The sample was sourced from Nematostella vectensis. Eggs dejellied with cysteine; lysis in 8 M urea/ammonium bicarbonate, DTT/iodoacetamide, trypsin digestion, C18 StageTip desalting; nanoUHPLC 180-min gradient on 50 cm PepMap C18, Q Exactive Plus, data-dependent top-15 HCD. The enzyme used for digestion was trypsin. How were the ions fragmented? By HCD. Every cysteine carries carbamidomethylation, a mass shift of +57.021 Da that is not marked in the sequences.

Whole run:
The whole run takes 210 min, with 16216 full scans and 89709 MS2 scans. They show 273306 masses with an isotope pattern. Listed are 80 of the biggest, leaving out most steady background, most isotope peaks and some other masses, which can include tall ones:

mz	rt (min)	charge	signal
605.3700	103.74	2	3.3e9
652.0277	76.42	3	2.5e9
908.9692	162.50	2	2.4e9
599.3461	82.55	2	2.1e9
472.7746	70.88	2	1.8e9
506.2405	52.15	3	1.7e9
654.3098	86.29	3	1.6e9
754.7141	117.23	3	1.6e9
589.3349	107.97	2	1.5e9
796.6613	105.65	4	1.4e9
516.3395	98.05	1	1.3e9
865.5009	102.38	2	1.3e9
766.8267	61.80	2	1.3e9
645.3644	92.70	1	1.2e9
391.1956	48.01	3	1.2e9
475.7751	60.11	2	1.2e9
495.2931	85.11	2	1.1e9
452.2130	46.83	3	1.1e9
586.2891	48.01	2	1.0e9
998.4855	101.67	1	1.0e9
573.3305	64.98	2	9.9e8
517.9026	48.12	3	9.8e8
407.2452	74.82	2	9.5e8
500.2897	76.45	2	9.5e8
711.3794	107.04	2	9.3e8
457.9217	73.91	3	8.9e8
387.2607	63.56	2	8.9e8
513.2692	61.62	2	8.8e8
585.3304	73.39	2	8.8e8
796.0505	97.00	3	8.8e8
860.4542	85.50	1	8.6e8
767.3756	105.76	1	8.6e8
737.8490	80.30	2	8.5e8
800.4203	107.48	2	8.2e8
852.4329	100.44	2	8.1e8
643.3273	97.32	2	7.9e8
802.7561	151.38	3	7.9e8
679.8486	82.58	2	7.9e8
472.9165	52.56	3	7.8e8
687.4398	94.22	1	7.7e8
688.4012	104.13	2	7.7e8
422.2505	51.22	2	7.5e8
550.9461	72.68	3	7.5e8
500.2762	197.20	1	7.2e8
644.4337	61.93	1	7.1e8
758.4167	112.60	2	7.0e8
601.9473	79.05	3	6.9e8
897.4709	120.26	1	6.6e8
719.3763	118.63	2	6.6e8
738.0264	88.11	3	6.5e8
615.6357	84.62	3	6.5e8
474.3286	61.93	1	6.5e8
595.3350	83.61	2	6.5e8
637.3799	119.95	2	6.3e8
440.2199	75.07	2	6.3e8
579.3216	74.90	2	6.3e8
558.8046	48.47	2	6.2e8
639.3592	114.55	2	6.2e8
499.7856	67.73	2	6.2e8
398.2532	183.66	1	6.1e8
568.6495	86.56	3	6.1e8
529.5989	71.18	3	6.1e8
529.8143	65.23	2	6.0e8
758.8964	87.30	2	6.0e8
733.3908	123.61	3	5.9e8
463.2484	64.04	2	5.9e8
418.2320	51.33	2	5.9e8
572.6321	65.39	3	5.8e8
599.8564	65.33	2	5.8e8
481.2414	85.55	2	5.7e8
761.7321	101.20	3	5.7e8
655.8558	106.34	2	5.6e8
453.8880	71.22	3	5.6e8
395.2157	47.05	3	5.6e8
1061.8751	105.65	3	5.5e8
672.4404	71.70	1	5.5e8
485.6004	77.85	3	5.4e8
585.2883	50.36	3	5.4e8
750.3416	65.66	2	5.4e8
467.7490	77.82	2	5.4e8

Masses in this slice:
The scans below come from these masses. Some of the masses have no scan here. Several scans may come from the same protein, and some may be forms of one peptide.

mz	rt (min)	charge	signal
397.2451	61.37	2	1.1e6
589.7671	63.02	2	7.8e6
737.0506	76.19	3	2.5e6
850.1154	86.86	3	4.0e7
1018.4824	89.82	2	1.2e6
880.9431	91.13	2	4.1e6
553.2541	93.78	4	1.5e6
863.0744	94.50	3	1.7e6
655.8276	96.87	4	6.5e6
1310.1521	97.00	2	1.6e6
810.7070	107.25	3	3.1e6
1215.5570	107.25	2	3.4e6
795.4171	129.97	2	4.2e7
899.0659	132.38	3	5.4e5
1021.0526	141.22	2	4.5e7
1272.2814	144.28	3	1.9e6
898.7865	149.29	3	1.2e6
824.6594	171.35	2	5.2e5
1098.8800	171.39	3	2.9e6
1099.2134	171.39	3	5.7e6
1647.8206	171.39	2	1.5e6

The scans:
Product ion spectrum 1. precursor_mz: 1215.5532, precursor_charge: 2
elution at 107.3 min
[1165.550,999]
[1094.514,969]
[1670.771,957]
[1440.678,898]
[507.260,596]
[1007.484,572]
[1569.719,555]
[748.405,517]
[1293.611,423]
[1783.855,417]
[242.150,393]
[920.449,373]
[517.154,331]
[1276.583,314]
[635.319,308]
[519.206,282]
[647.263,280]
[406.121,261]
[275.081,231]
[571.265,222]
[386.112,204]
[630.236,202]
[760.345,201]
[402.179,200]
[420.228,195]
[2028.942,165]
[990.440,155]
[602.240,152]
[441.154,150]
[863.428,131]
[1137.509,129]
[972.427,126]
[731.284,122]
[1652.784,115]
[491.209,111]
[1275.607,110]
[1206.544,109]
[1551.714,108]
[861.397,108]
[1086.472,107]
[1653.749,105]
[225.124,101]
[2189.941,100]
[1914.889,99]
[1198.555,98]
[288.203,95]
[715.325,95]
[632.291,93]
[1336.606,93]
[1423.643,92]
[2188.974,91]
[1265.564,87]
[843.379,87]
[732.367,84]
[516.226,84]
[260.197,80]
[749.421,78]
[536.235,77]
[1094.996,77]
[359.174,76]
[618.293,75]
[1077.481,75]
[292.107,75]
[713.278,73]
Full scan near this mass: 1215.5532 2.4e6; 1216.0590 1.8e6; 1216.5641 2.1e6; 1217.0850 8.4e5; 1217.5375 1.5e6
Leading candidate: LQCGGMLTEFQASSGDLQSCLK
Estimated confidence: 99%
Runners-up: none close
From: Endoglycoceramidase (NEMVEDRAFT_v1g202599, A7RV54)
Interpreted peaks: 1165.550 = y11 | 1094.514 = y10 | 1670.771 = y15 | 1440.678 = y13 | 507.260 = y4 | 1007.484 = y9 | 1569.719 = y14 | 748.405 = y6 | 1293.611 = y12 | 1783.855 = y16 | 242.150 = b2 | 920.449 = y8 | 1276.583 = y12-NH3 | 635.319 = y5 | 647.263 = b6 | 406.121 = int(CGGM) | 275.081 = int(CGG) | 630.236 = b6-NH3 | 760.345 = b7 | 402.179 = b3 | 420.228 = y3 | 2028.942 = y19 | 990.440 = b9 | 863.428 = y7 | 1137.509 = b10 | 972.427 = b9-H2O | 1275.607 = y12-H2O | 1206.544 = precursor-H2O++ | 1551.714 = y14-H2O | 861.397 = b8 | 1086.472 = y20-NH3++ | 1653.749 = y15-NH3 | 225.124 = b2-NH3 | 1914.889 = y17 | 1336.606 = b12 | 1423.643 = b13 | 2188.974 = y20 | 1265.564 = b11 | 843.379 = b8-H2O | 516.226 = b5 | 260.197 = y2 | 1094.996 = y20++ | 359.174 = int(GGML) | 618.293 = y5-NH3 | 1077.481 = y10-NH3

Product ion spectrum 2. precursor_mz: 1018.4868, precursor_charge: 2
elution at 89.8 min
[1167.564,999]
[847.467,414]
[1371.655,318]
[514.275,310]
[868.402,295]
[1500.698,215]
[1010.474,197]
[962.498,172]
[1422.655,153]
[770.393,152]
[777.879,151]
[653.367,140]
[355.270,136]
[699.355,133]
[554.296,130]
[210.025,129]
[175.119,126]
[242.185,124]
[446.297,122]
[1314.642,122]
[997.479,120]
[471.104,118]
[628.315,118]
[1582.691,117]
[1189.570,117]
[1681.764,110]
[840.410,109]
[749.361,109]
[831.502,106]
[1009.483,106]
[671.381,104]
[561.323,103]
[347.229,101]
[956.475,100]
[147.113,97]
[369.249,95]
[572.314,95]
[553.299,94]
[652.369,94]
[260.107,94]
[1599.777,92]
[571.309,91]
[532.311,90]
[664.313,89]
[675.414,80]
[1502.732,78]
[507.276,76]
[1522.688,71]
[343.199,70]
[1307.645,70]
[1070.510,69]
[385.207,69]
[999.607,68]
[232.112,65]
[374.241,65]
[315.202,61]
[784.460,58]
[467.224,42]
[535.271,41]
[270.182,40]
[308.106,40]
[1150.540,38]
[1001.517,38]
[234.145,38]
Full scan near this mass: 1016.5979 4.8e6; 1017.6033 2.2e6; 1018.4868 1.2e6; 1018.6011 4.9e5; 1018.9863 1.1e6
Leading candidate: KFCVEGFPNWAANPGNAR as its M+1 isotope
Estimated confidence: 99%
Runners-up: none close
From: Endoglycoceramidase (NEMVEDRAFT_v1g202599, A7RV54)
Interpreted peaks: 1167.564 = y11 | 1371.655 = y13 | 514.275 = y5 | 868.402 = b7 | 1500.698 = y14 | 770.393 = y8 | 699.355 = y7 | 175.119 = y1 | 1314.642 = y12 | 628.315 = y6 | 840.410 = a7 | 1009.483 = precursor-NH3++ | 956.475 = y9 | 260.107 = int(CV) | 1599.777 = y15 | 664.313 = b5 | 507.276 = a4 | 1070.510 = y10 | 232.112 = int(CV-CO) | 535.271 = b4 | 308.106 = int(FC) | 1150.540 = y11-NH3

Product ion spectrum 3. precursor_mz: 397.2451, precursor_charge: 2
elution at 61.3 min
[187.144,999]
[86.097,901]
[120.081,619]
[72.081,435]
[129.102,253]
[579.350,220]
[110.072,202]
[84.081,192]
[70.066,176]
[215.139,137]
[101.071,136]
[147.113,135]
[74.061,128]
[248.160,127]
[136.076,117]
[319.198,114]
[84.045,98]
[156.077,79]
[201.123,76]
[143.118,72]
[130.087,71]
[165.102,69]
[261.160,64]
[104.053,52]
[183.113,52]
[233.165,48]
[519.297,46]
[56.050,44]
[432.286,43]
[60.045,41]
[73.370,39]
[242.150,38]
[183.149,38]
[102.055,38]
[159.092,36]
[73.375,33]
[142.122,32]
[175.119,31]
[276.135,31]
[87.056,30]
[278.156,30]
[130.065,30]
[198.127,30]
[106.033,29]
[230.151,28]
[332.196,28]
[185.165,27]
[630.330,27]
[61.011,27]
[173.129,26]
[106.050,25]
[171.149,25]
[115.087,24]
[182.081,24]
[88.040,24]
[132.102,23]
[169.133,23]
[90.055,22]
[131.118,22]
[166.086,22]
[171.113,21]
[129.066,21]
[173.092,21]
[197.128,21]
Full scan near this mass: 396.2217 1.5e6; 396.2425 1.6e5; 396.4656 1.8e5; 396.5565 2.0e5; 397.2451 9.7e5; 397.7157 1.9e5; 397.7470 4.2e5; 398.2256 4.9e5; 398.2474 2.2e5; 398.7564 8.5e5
Leading candidate: TIFLATK
Estimated confidence: 99%
Runners-up: none close
From: Pyrroline-5-carboxylate reductase (NEMVEDRAFT_v1g160797, A7RN43)
Interpreted peaks: 187.144 = a2 | 86.097 = Imm-L/I | 120.081 = Imm-F | 129.102 = y1-H2O | 579.350 = y5 | 84.081 = Imm-K-NH3 | 215.139 = b2 | 147.113 = y1 | 74.061 = a1 | 248.160 = y2 | 319.198 = y3 | 130.087 = y1-NH3 | 261.160 = int(IF) | 233.165 = int(IF-CO) | 432.286 = y4 | 230.151 = y2-H2O | 332.196 = int(FLA) | 173.092 = int(AT) | 197.128 = b2-H2O

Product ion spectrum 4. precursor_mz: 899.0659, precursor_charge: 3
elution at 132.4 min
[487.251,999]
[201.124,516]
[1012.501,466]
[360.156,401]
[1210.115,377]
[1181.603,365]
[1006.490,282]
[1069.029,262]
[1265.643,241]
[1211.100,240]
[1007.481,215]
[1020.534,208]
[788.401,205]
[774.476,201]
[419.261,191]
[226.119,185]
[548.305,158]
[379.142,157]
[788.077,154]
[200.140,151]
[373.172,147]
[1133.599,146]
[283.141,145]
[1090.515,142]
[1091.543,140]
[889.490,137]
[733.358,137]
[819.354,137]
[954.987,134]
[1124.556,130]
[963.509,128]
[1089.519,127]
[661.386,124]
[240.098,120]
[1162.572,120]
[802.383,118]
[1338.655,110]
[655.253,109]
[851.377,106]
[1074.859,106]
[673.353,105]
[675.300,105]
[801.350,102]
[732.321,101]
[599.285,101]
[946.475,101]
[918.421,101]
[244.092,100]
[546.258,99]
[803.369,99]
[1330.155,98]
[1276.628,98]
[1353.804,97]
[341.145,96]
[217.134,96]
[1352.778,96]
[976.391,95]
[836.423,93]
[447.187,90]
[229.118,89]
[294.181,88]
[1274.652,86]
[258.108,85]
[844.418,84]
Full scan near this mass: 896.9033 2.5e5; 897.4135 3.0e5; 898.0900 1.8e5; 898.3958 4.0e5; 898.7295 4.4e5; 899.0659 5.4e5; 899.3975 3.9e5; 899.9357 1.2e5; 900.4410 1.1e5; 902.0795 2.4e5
Leading candidate: CAFFEPVTWDDYGVGFESVPGGEK as its M+2 isotope
Estimated confidence: 90%
Runners-up: none close
From: Endoglycoceramidase (NEMVEDRAFT_v1g202599, A7RV54)
Interpreted peaks: 487.251 = y5 | 1006.490 = y10 | 379.142 = b3 | 373.172 = y4-NH3 | 1162.572 = y12 | 802.383 = y8 | 655.253 = b5 | 851.377 = b7 | 673.353 = y7

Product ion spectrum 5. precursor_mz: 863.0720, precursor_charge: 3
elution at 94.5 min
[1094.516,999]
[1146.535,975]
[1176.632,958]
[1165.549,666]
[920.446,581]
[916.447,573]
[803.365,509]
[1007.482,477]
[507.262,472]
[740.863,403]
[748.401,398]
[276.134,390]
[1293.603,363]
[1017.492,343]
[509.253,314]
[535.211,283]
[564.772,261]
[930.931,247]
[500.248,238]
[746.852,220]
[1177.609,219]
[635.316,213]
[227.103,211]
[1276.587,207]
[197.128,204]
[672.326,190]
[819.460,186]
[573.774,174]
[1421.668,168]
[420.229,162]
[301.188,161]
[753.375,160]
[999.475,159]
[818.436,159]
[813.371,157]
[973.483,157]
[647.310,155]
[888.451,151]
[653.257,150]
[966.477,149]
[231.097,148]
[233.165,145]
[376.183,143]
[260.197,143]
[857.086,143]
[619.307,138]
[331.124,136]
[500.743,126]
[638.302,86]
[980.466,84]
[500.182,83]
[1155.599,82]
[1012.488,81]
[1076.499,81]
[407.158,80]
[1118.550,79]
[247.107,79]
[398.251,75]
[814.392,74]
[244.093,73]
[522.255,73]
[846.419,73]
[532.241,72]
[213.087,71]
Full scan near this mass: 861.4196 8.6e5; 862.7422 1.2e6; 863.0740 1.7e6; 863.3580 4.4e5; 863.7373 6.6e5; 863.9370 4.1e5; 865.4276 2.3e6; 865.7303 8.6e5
Leading candidate: RLQCGGMLTEFQASSGDLQSCLK as its M+1 isotope
Estimated confidence: 90%
Runners-up: RLQCGGMLTEFQ[+0.9840]ASSGDLQSCLK (5%)
From: Endoglycoceramidase (NEMVEDRAFT_v1g202599, A7RV54)
Interpreted peaks (best match): 1094.516 = y10 | 1146.535 = b10 | 1165.549 = y11 | 920.446 = y8 | 916.447 = b8 | 803.365 = b7 | 1007.482 = y9 | 507.262 = y4 | 748.401 = y6 | 276.134 = int(FQ) | 1293.603 = b11 | 1017.492 = b9 | 509.253 = b9++ | 564.772 = b10-H2O++ | 500.248 = b9-H2O++ | 746.852 = b13++ | 635.316 = y5 | 1276.587 = b11-NH3 | 672.326 = b6 | 573.774 = b10++ | 1421.668 = b12 | 420.229 = y3 | 999.475 = b9-H2O | 647.310 = b11++ | 888.451 = a8 | 231.097 = int(TE) | 260.197 = y2 | 500.743 = b9-NH3++ | 638.302 = b11-H2O++ | 1076.499 = y10-H2O | 1118.550 = a10 | 398.251 = b3 | 213.087 = int(TE-H2O)

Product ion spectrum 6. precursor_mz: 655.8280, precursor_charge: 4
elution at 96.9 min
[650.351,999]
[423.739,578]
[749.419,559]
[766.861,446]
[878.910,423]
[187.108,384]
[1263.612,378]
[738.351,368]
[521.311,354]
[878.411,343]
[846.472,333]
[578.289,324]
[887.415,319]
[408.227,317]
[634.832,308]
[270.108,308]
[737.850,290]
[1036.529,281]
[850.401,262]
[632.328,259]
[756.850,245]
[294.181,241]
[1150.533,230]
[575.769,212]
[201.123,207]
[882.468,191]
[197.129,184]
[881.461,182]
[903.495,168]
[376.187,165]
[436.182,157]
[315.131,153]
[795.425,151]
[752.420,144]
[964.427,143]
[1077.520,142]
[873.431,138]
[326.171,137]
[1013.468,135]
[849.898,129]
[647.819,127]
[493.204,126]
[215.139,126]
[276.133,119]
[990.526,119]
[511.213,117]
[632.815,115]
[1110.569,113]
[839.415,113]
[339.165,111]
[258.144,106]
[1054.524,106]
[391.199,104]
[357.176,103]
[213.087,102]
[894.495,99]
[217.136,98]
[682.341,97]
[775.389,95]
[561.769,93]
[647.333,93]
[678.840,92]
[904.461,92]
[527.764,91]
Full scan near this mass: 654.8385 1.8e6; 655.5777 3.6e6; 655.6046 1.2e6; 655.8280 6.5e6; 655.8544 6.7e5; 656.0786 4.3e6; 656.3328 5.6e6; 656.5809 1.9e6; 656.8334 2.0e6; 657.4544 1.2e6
Leading candidate: SVLSYHYYHLPDGPSGPVELNFK as its M+1 isotope
Estimated confidence: 99%
Runners-up: none close
From: Endoglycoceramidase (NEMVEDRAFT_v1g202599, A7RV54)
Interpreted peaks: 650.351 = y5 | 423.739 = y7++ | 749.419 = y6 | 766.861 = b13++ | 878.910 = b16-H2O++ iso1 | 187.108 = b2 | 1263.612 = b10 | 738.351 = b12++ | 521.311 = y4 | 878.411 = b16-H2O++ | 846.472 = y7 | 887.415 = b16++ | 408.227 = y3 | 270.108 = int(PDG) | 850.401 = b7 | 294.181 = y2 | 1150.533 = b9 | 575.769 = b9++ | 201.123 = int(LS) | 197.129 = int(PV) | 903.495 = y8 | 326.171 = int(LPD) | 1013.468 = b8 | 849.898 = b15-H2O++ | 990.526 = y9 | 511.213 = int(PDGPSG) | 339.165 = int(PSGP) | 391.199 = y3-NH3 | 357.176 = int(ELN) | 213.087 = int(PD) | 678.840 = y13++

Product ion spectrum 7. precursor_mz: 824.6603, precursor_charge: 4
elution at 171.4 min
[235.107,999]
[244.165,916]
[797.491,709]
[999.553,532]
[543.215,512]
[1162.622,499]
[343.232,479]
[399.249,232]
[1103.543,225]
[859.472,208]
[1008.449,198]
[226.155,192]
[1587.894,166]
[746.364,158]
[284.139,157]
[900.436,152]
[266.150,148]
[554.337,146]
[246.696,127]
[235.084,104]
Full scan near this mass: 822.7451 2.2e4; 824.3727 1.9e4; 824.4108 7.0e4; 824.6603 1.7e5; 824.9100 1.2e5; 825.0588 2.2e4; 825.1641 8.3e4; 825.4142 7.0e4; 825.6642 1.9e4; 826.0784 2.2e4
Leading candidate: DFPSVIGYELINEPWSGDIYSDPLLMVPK as its M+1 isotope
Estimated confidence: 30%
Runners-up: DFPSVIGYELIN[+0.9840]EPWSGDIYSDPLLMVPK (25%)
From: Endoglycoceramidase (NEMVEDRAFT_v1g202599, A7RV54), if the peptide is right
Interpreted peaks (best match): 235.107 = a2 | 244.165 = y2 | 797.491 = y7 | 999.553 = y9 | 543.215 = int(PWSGD) | 1162.622 = y10 | 343.232 = y3 | 399.249 = y7++ | 1103.543 = b10-H2O | 1008.449 = b9 | 226.155 = y2-H2O | 284.139 = int(PW) | 554.337 = int(PLLMV)

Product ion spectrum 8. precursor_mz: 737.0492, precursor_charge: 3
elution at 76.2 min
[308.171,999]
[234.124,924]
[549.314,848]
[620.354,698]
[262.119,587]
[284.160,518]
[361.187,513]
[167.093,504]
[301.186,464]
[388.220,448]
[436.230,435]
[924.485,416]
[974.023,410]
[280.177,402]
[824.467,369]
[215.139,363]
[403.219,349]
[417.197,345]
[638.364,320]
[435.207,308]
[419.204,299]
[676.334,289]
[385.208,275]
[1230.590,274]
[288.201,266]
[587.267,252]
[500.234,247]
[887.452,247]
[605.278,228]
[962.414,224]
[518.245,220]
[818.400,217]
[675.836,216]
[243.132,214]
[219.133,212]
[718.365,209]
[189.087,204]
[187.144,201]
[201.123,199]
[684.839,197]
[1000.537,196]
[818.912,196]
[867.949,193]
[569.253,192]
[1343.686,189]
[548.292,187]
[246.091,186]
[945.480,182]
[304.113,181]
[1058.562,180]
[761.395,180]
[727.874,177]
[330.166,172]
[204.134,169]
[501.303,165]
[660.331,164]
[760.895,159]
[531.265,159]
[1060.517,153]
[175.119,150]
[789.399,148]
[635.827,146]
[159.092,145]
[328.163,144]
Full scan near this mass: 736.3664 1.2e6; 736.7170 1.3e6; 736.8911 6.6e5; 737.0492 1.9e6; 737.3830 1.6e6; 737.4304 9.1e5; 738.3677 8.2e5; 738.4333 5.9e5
Leading candidate: NFVLVDHGGSSGTISVHISPGK as its M+1 isotope
Estimated confidence: 99%
Runners-up: none close
From: Endoglycoceramidase (NEMVEDRAFT_v1g202599, A7RV54)
Interpreted peaks: 234.124 = a2 | 620.354 = y6-H2O | 262.119 = b2 | 284.160 = y3-NH3 | 361.187 = b3 | 301.186 = y3 | 388.220 = y4 | 924.485 = y19++ | 974.023 = y20++ | 824.467 = y8 | 638.364 = y6 | 818.400 = y17++ | 867.949 = y18++ | 945.480 = b19-H2O++ | 761.395 = y16++ iso1 | 204.134 = y2 | 501.303 = y5 | 760.895 = y16++

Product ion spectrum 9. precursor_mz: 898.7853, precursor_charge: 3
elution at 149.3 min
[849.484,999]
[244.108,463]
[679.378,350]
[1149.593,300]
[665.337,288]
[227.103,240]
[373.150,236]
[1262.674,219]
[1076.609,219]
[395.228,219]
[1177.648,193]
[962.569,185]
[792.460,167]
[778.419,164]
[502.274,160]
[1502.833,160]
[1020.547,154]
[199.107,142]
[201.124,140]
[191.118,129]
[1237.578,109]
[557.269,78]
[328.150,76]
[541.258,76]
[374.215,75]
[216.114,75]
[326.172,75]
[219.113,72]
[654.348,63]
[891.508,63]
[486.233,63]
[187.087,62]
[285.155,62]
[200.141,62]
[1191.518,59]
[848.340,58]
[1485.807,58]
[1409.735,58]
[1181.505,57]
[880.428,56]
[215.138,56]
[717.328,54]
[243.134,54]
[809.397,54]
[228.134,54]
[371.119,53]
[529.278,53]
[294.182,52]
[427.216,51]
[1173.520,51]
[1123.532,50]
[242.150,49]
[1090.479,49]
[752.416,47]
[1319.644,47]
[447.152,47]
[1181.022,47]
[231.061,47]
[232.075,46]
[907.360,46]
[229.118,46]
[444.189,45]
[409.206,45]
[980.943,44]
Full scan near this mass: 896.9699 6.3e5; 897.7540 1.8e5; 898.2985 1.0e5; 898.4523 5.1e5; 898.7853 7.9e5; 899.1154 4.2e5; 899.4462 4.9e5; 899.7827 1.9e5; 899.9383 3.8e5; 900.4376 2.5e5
Leading candidate: GWELACMLETPEVTNIGLGNITFK as its M+1 isotope
Estimated confidence: 99%
Runners-up: none close
From: Uncharacterized protein (NEMVEDRAFT_v1g199401, A7RMR4)
Interpreted peaks: 849.484 = y8 | 244.108 = b2 | 679.378 = y6 | 227.103 = int(PE) | 373.150 = b3 | 1076.609 = y10 | 395.228 = y3 | 1177.648 = y11 | 962.569 = y9 | 792.460 = y7 | 1502.833 = y14 | 199.107 = int(TP) | 201.124 = int(VT) | 557.269 = b5 | 328.150 = int(ETP) | 541.258 = int(PEVTN) | 216.114 = a2 | 326.172 = int(PEV) | 654.348 = int(PEVTNI) | 486.233 = b4 | 285.155 = int(NIG) | 200.141 = int(NI-CO) | 1191.518 = b10 | 848.340 = b7 | 1485.807 = y14-NH3 | 215.138 = int(IT) | 243.134 = int(EL) | 228.134 = int(NI) | 529.278 = a5 | 294.182 = y2 | 427.216 = int(TPEV) | 1173.520 = b10-H2O | 1090.479 = b9 | 232.075 = int(AC) | 229.118 = int(EV)

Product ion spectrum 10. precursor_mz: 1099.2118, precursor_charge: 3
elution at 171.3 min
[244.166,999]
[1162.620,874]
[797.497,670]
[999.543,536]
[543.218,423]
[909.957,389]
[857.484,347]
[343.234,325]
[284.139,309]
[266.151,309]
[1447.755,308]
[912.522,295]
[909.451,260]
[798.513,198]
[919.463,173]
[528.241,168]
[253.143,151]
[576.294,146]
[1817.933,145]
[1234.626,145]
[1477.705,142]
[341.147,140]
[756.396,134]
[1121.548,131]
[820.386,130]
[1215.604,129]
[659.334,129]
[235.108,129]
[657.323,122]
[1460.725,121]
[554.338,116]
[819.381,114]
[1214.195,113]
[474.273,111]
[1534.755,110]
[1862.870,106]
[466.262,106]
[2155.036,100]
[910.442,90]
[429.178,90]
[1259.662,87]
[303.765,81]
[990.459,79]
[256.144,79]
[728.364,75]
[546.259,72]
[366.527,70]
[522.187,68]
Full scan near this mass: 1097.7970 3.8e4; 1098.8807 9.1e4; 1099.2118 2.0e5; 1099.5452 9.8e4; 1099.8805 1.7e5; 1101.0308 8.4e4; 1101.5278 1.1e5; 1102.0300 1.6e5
Leading candidate: DFPSVIGYELINEPWSGDIYSDPLLMVPK as its M+1 isotope
Estimated confidence: 95%
Runners-up: DFPSVIGYELIN[+0.9840]EPWSGDIYSDPLLMVPK (5%)
From: Endoglycoceramidase (NEMVEDRAFT_v1g202599, A7RV54)
Interpreted peaks (best match): 244.166 = y2 | 1162.620 = y10 | 797.497 = y7 | 999.543 = y9 | 543.218 = int(PWSGD) | 909.957 = y16++ iso1 | 343.234 = y3 | 284.139 = int(PW) | 1447.755 = y13 | 912.522 = y8 | 909.451 = y16++ | 528.241 = b5-H2O | 1817.933 = y16 | 1234.626 = b11 | 1477.705 = b13 | 341.147 = int(NEP) | 1121.548 = b10 | 659.334 = b6 | 235.108 = a2 | 554.338 = int(PLLMV) | 474.273 = y4 | 1534.755 = y14 | 429.178 = b4-H2O | 990.459 = b9-H2O | 256.144 = int(PW-CO) | 546.259 = b5

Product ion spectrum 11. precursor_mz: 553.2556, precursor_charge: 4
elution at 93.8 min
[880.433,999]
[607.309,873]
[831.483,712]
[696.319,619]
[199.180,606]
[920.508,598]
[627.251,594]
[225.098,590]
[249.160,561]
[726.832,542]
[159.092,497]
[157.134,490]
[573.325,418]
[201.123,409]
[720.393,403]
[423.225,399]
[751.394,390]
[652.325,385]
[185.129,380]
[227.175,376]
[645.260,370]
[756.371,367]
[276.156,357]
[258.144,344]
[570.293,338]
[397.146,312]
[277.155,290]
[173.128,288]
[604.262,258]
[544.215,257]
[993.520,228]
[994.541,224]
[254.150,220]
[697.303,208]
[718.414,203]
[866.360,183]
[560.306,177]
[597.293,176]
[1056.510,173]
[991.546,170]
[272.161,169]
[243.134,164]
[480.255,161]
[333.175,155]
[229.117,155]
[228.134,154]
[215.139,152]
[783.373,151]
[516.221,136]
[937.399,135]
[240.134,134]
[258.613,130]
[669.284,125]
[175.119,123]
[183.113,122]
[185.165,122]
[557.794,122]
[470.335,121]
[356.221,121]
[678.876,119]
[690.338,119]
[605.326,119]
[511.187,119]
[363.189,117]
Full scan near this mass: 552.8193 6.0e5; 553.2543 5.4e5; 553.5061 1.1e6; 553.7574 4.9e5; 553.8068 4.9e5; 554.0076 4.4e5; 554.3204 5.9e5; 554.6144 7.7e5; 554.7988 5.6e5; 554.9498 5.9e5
Leading candidate: SHGDFTLSGDHNSVWFFEK
Estimated confidence: 99%
Runners-up: none close
From: Uncharacterized protein (NEMVEDRAFT_v1g199401, A7RMR4)
Interpreted peaks: 627.251 = b6-H2O | 225.098 = b2 | 726.832 = y12++ | 159.092 = Imm-W | 423.225 = y3 | 645.260 = b6 | 756.371 = y5 | 276.156 = y2 | 258.144 = y2-H2O | 570.293 = y4 | 397.146 = b4 | 544.215 = b5 | 597.293 = y9++ | 1056.510 = y8 | 783.373 = y13++ | 516.221 = a5 | 669.284 = b13-H2O++

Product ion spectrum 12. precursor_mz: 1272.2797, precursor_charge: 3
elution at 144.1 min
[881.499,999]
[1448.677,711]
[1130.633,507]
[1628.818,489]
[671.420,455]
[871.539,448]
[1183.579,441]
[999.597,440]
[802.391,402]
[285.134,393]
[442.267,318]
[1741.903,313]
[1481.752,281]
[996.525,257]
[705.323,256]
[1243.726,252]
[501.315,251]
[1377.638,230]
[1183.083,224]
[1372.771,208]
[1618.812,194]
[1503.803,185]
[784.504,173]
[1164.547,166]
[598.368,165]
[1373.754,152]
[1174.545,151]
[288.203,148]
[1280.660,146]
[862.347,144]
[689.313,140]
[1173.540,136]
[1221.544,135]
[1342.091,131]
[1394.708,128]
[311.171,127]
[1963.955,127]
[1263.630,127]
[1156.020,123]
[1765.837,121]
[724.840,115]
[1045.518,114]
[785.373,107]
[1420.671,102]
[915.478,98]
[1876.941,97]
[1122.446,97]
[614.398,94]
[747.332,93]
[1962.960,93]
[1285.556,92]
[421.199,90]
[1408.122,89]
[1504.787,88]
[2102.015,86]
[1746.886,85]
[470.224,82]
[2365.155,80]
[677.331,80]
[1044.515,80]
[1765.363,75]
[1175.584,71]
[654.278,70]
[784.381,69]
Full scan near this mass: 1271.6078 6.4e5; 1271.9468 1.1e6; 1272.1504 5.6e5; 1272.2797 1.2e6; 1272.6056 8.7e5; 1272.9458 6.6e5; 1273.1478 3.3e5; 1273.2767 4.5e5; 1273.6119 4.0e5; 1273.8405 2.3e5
Leading candidate: HFPWHPELEGFAPGTFSEQDMELMQSLGLNVLR as its M+2 isotope
Estimated confidence: 99%
Runners-up: none close
From: Endoglycoceramidase (NEMVEDRAFT_v1g202599, A7RV54)
Interpreted peaks: 1448.677 = b12 | 1130.633 = y10 | 671.420 = y6 | 871.539 = y8 | 1183.579 = y21++ iso1 | 999.597 = y9 | 285.134 = b2 | 705.323 = b5 | 1243.726 = y11 | 501.315 = y4 | 1377.638 = b11 | 1183.083 = y21++ | 1372.771 = y12 | 1618.812 = y14 | 1503.803 = y13 | 784.504 = y7 | 1174.545 = b9 iso1 | 288.203 = y2 | 1173.540 = b9 | 1342.091 = b23++ | 1963.955 = y17 iso1 | 724.840 = b12++ | 1045.518 = b8 iso1 | 1420.671 = a12 | 614.398 = y5 | 1962.960 = y17 | 1285.556 = b22++ | 421.199 = int(PWH) | 1746.886 = y15 | 2365.155 = y21 | 677.331 = a5 | 1044.515 = b8

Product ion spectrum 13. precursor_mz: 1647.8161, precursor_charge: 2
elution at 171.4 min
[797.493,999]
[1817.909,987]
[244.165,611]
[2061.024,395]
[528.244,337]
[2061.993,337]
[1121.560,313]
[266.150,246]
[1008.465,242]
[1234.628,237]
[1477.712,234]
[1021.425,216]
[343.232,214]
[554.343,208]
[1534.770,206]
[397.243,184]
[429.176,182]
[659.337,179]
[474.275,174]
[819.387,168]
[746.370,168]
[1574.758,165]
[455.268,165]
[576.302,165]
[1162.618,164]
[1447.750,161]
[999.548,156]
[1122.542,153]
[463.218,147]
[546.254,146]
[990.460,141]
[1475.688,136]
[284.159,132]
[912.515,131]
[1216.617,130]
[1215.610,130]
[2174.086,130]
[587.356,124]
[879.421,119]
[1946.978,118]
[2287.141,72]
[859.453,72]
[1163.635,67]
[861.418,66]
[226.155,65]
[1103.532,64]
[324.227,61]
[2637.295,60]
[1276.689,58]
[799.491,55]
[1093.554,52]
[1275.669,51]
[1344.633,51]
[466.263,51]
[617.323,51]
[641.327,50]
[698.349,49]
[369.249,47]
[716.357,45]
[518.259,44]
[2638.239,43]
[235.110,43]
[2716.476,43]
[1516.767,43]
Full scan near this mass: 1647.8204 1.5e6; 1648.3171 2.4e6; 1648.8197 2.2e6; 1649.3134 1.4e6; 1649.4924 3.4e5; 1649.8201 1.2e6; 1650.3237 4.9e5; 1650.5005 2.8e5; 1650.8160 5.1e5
Leading candidate: DFPSVIGYELINEPWSGDIYSDPLLMVPK
Estimated confidence: 99%
Runners-up: none close
From: Endoglycoceramidase (NEMVEDRAFT_v1g202599, A7RV54)
Interpreted peaks: 797.493 = y7 | 1817.909 = y16 | 244.165 = y2 | 2061.024 = y18 | 528.244 = b5-H2O | 1121.560 = b10 | 266.150 = int(PSV-H2O) | 1008.465 = b9 | 1234.628 = b11 | 1477.712 = b13 | 343.232 = y3 | 1534.770 = y14 | 397.243 = int(PSVI) | 429.176 = b4-H2O | 659.337 = b6 | 474.275 = y4 | 1574.758 = b14 | 455.268 = int(PLLM) | 1162.618 = y10 | 1447.750 = y13 | 999.548 = y9 | 463.218 = int(IGYE) | 546.254 = b5 | 990.460 = b9-H2O | 284.159 = int(PSV) | 912.515 = y8 | 1216.617 = b11-H2O | 2174.086 = y19 | 587.356 = y5 | 879.421 = b8 | 1946.978 = y17 | 2287.141 = y20 | 861.418 = b8-H2O | 226.155 = y2-H2O | 1103.532 = b10-H2O | 324.227 = int(PLL) | 1093.554 = a10 | 617.323 = int(PSVIGY) | 641.327 = b6-H2O | 698.349 = b7-H2O | 716.357 = b7 | 518.259 = a5 | 235.110 = a2 | 1516.767 = y27++

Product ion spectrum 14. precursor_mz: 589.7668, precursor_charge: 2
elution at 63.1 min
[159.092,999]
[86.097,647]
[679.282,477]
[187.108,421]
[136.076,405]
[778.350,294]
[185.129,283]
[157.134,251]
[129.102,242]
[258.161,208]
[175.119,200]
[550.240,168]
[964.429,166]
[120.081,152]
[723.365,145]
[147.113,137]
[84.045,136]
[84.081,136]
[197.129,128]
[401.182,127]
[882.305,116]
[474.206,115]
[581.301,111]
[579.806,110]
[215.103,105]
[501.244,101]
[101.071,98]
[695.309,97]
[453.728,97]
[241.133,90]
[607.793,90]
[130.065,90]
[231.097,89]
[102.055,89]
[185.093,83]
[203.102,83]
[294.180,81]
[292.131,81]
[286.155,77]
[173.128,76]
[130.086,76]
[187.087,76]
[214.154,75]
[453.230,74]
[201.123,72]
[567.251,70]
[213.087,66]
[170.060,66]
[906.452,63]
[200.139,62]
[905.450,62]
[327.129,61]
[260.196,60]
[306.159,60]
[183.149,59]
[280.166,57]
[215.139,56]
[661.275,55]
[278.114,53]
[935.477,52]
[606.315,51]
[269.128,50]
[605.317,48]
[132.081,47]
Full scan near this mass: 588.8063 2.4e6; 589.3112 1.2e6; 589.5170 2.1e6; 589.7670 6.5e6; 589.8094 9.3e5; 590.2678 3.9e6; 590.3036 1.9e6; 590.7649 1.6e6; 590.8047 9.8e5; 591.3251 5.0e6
Leading candidate: DVWVENTCR
Estimated confidence: 99%
Runners-up: none close
From: Endoglycoceramidase (NEMVEDRAFT_v1g202599, A7RV54)
Interpreted peaks: 159.092 = Imm-W | 679.282 = y5 | 187.108 = a2 | 778.350 = y6 | 175.119 = y1 | 550.240 = y4 | 964.429 = y7 | 84.045 = Imm-E-H2O | 401.182 = b3 | 474.206 = y7-NH3++ | 215.103 = b2 | 102.055 = Imm-E | 661.275 = y5-H2O

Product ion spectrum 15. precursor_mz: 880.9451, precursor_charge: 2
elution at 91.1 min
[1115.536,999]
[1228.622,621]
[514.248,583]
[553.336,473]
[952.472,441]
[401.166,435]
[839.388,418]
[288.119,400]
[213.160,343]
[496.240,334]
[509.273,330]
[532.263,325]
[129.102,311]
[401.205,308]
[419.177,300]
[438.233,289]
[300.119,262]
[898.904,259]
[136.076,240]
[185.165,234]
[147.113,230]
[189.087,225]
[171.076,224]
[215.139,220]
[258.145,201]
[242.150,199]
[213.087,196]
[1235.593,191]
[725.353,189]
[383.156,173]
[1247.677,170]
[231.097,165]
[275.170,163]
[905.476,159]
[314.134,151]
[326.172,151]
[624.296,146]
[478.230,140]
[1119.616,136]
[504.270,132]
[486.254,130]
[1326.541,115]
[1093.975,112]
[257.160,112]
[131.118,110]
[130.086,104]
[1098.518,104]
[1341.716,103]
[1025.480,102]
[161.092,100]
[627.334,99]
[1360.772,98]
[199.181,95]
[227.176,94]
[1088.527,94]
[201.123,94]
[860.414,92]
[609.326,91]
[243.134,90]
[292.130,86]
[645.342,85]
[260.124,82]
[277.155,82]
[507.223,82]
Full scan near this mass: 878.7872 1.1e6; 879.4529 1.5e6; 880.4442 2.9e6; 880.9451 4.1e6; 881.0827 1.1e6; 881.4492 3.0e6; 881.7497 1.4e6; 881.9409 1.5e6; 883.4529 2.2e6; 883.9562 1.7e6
Leading candidate: STETLIYLNTDAYQK as its M+1 isotope
Estimated confidence: 99%
Runners-up: none close
From: Endoglycoceramidase (NEMVEDRAFT_v1g202599, A7RV54)
Interpreted peaks: 1115.536 = y9 | 1228.622 = y10 | 514.248 = b5-H2O | 952.472 = y8 | 401.166 = b4-H2O | 839.388 = y7 | 288.119 = int(TDA) | 509.273 = y4 | 532.263 = b5 | 129.102 = y1-H2O | 419.177 = b4 | 438.233 = y3 | 300.119 = b3-H2O | 136.076 = Imm-Y | 147.113 = y1 | 189.087 = b2 | 171.076 = b2-H2O | 215.139 = int(TL) | 258.145 = y2-NH3 | 213.087 = int(TE-H2O) | 725.353 = y6 | 231.097 = int(TE) | 275.170 = y2 | 624.296 = y5 | 504.270 = a5 | 257.160 = y2-H2O | 130.086 = y1-NH3 | 1098.518 = y9-NH3 | 1341.716 = y11 | 161.092 = a2 | 627.334 = b6-H2O | 199.181 = int(LI-CO) | 227.176 = int(LI) | 292.130 = int(YQ) | 645.342 = b6 | 277.155 = int(IY)

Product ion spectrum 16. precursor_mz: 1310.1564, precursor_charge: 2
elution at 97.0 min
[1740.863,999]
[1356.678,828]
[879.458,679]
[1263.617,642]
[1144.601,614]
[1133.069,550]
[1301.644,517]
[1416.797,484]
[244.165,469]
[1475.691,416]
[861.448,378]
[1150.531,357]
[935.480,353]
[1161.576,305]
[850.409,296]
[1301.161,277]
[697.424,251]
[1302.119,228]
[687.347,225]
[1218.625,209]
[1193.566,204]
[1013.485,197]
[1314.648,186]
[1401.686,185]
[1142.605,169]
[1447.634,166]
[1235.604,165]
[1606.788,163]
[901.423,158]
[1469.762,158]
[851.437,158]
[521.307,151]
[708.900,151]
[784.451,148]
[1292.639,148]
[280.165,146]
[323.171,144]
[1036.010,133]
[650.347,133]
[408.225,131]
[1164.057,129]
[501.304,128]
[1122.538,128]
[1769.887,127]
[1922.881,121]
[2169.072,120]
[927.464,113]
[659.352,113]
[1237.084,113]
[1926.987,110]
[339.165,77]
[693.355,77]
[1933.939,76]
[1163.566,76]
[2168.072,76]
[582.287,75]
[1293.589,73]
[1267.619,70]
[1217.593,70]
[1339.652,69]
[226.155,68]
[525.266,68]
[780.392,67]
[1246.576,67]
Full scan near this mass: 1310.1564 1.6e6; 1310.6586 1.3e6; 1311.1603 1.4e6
Leading candidate: SVLSYHYYHLPDGPSGPVELNFK
Estimated confidence: 90%
Runners-up: none close
From: Endoglycoceramidase (NEMVEDRAFT_v1g202599, A7RV54)
Interpreted peaks: 1356.678 = y13 | 1263.617 = b10 | 1144.601 = y11 | 1301.644 = precursor-NH3++ | 1475.691 = b12 | 1150.531 = b9 | 850.409 = b7 | 687.347 = b6 | 1469.762 = y14 | 521.307 = y4 | 650.347 = y5 | 408.225 = y3 | 1122.538 = a9 | 1769.887 = y16 | 659.352 = a6 | 1237.084 = b22++ | 339.165 = int(PSGP) | 1163.566 = b21++ | 1339.652 = y13-NH3

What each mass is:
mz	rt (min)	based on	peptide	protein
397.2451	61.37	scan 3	TIFLATK	Pyrroline-5-carboxylate reductase (A7RN43)
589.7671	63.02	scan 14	DVWVENTCR	Endoglycoceramidase (A7RV54)
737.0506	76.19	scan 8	NFVLVDHGGSSGTISVHISPGK as its M+1 isotope	Endoglycoceramidase (A7RV54)
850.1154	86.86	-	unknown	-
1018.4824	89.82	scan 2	KFCVEGFPNWAANPGNAR as its M+1 isotope	Endoglycoceramidase (A7RV54)
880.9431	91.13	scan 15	STETLIYLNTDAYQK as its M+1 isotope	Endoglycoceramidase (A7RV54)
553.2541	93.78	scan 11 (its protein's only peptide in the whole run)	SHGDFTLSGDHNSVWFFEK	Uncharacterized protein (A7RMR4) (rests on one peptide)
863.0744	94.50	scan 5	RLQCGGMLTEFQASSGDLQSCLK as its M+1 isotope	Endoglycoceramidase (A7RV54)
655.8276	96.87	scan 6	SVLSYHYYHLPDGPSGPVELNFK as its M+1 isotope	Endoglycoceramidase (A7RV54)
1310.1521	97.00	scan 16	SVLSYHYYHLPDGPSGPVELNFK	Endoglycoceramidase (A7RV54)
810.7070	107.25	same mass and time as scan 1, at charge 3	LQCGGMLTEFQASSGDLQSCLK	Endoglycoceramidase (A7RV54)
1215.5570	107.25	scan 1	LQCGGMLTEFQASSGDLQSCLK	Endoglycoceramidase (A7RV54)
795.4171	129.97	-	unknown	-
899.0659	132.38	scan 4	CAFFEPVTWDDYGVGFESVPGGEK as its M+2 isotope	Endoglycoceramidase (A7RV54)
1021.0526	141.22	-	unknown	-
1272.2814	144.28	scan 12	HFPWHPELEGFAPGTFSEQDMELMQSLGLNVLR as its M+2 isotope	Endoglycoceramidase (A7RV54)
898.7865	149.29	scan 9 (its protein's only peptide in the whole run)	GWELACMLETPEVTNIGLGNITFK as its M+1 isotope	Uncharacterized protein (A7RMR4) (rests on one peptide)
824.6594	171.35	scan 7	DFPSVIGYELINEPWSGDIYSDPLLMVPK as its M+1 isotope (only a guess)	Endoglycoceramidase (A7RV54), if the peptide is right
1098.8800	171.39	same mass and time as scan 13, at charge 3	DFPSVIGYELINEPWSGDIYSDPLLMVPK	Endoglycoceramidase (A7RV54)
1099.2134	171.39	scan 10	DFPSVIGYELINEPWSGDIYSDPLLMVPK as its M+1 isotope	Endoglycoceramidase (A7RV54)
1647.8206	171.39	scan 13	DFPSVIGYELINEPWSGDIYSDPLLMVPK	Endoglycoceramidase (A7RV54)

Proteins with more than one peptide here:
- Scans 1, 2, 4, 5, 6, 8, 10, 12, 13, 14, 15 and 16: 10 peptides of Endoglycoceramidase (NEMVEDRAFT_v1g202599, A7RV54). These scans cover residues 55-87, 136-153, 222-250, 276-299, 304-326, 334-356, 398-406, 440-454 and 477-498 of its 498 residues. Scan 7 may belong here too.
- Scans 9 and 11: 2 peptides of Uncharacterized protein (NEMVEDRAFT_v1g199401, A7RMR4). These scans cover residues 69-87 and 134-157 of its 233 residues.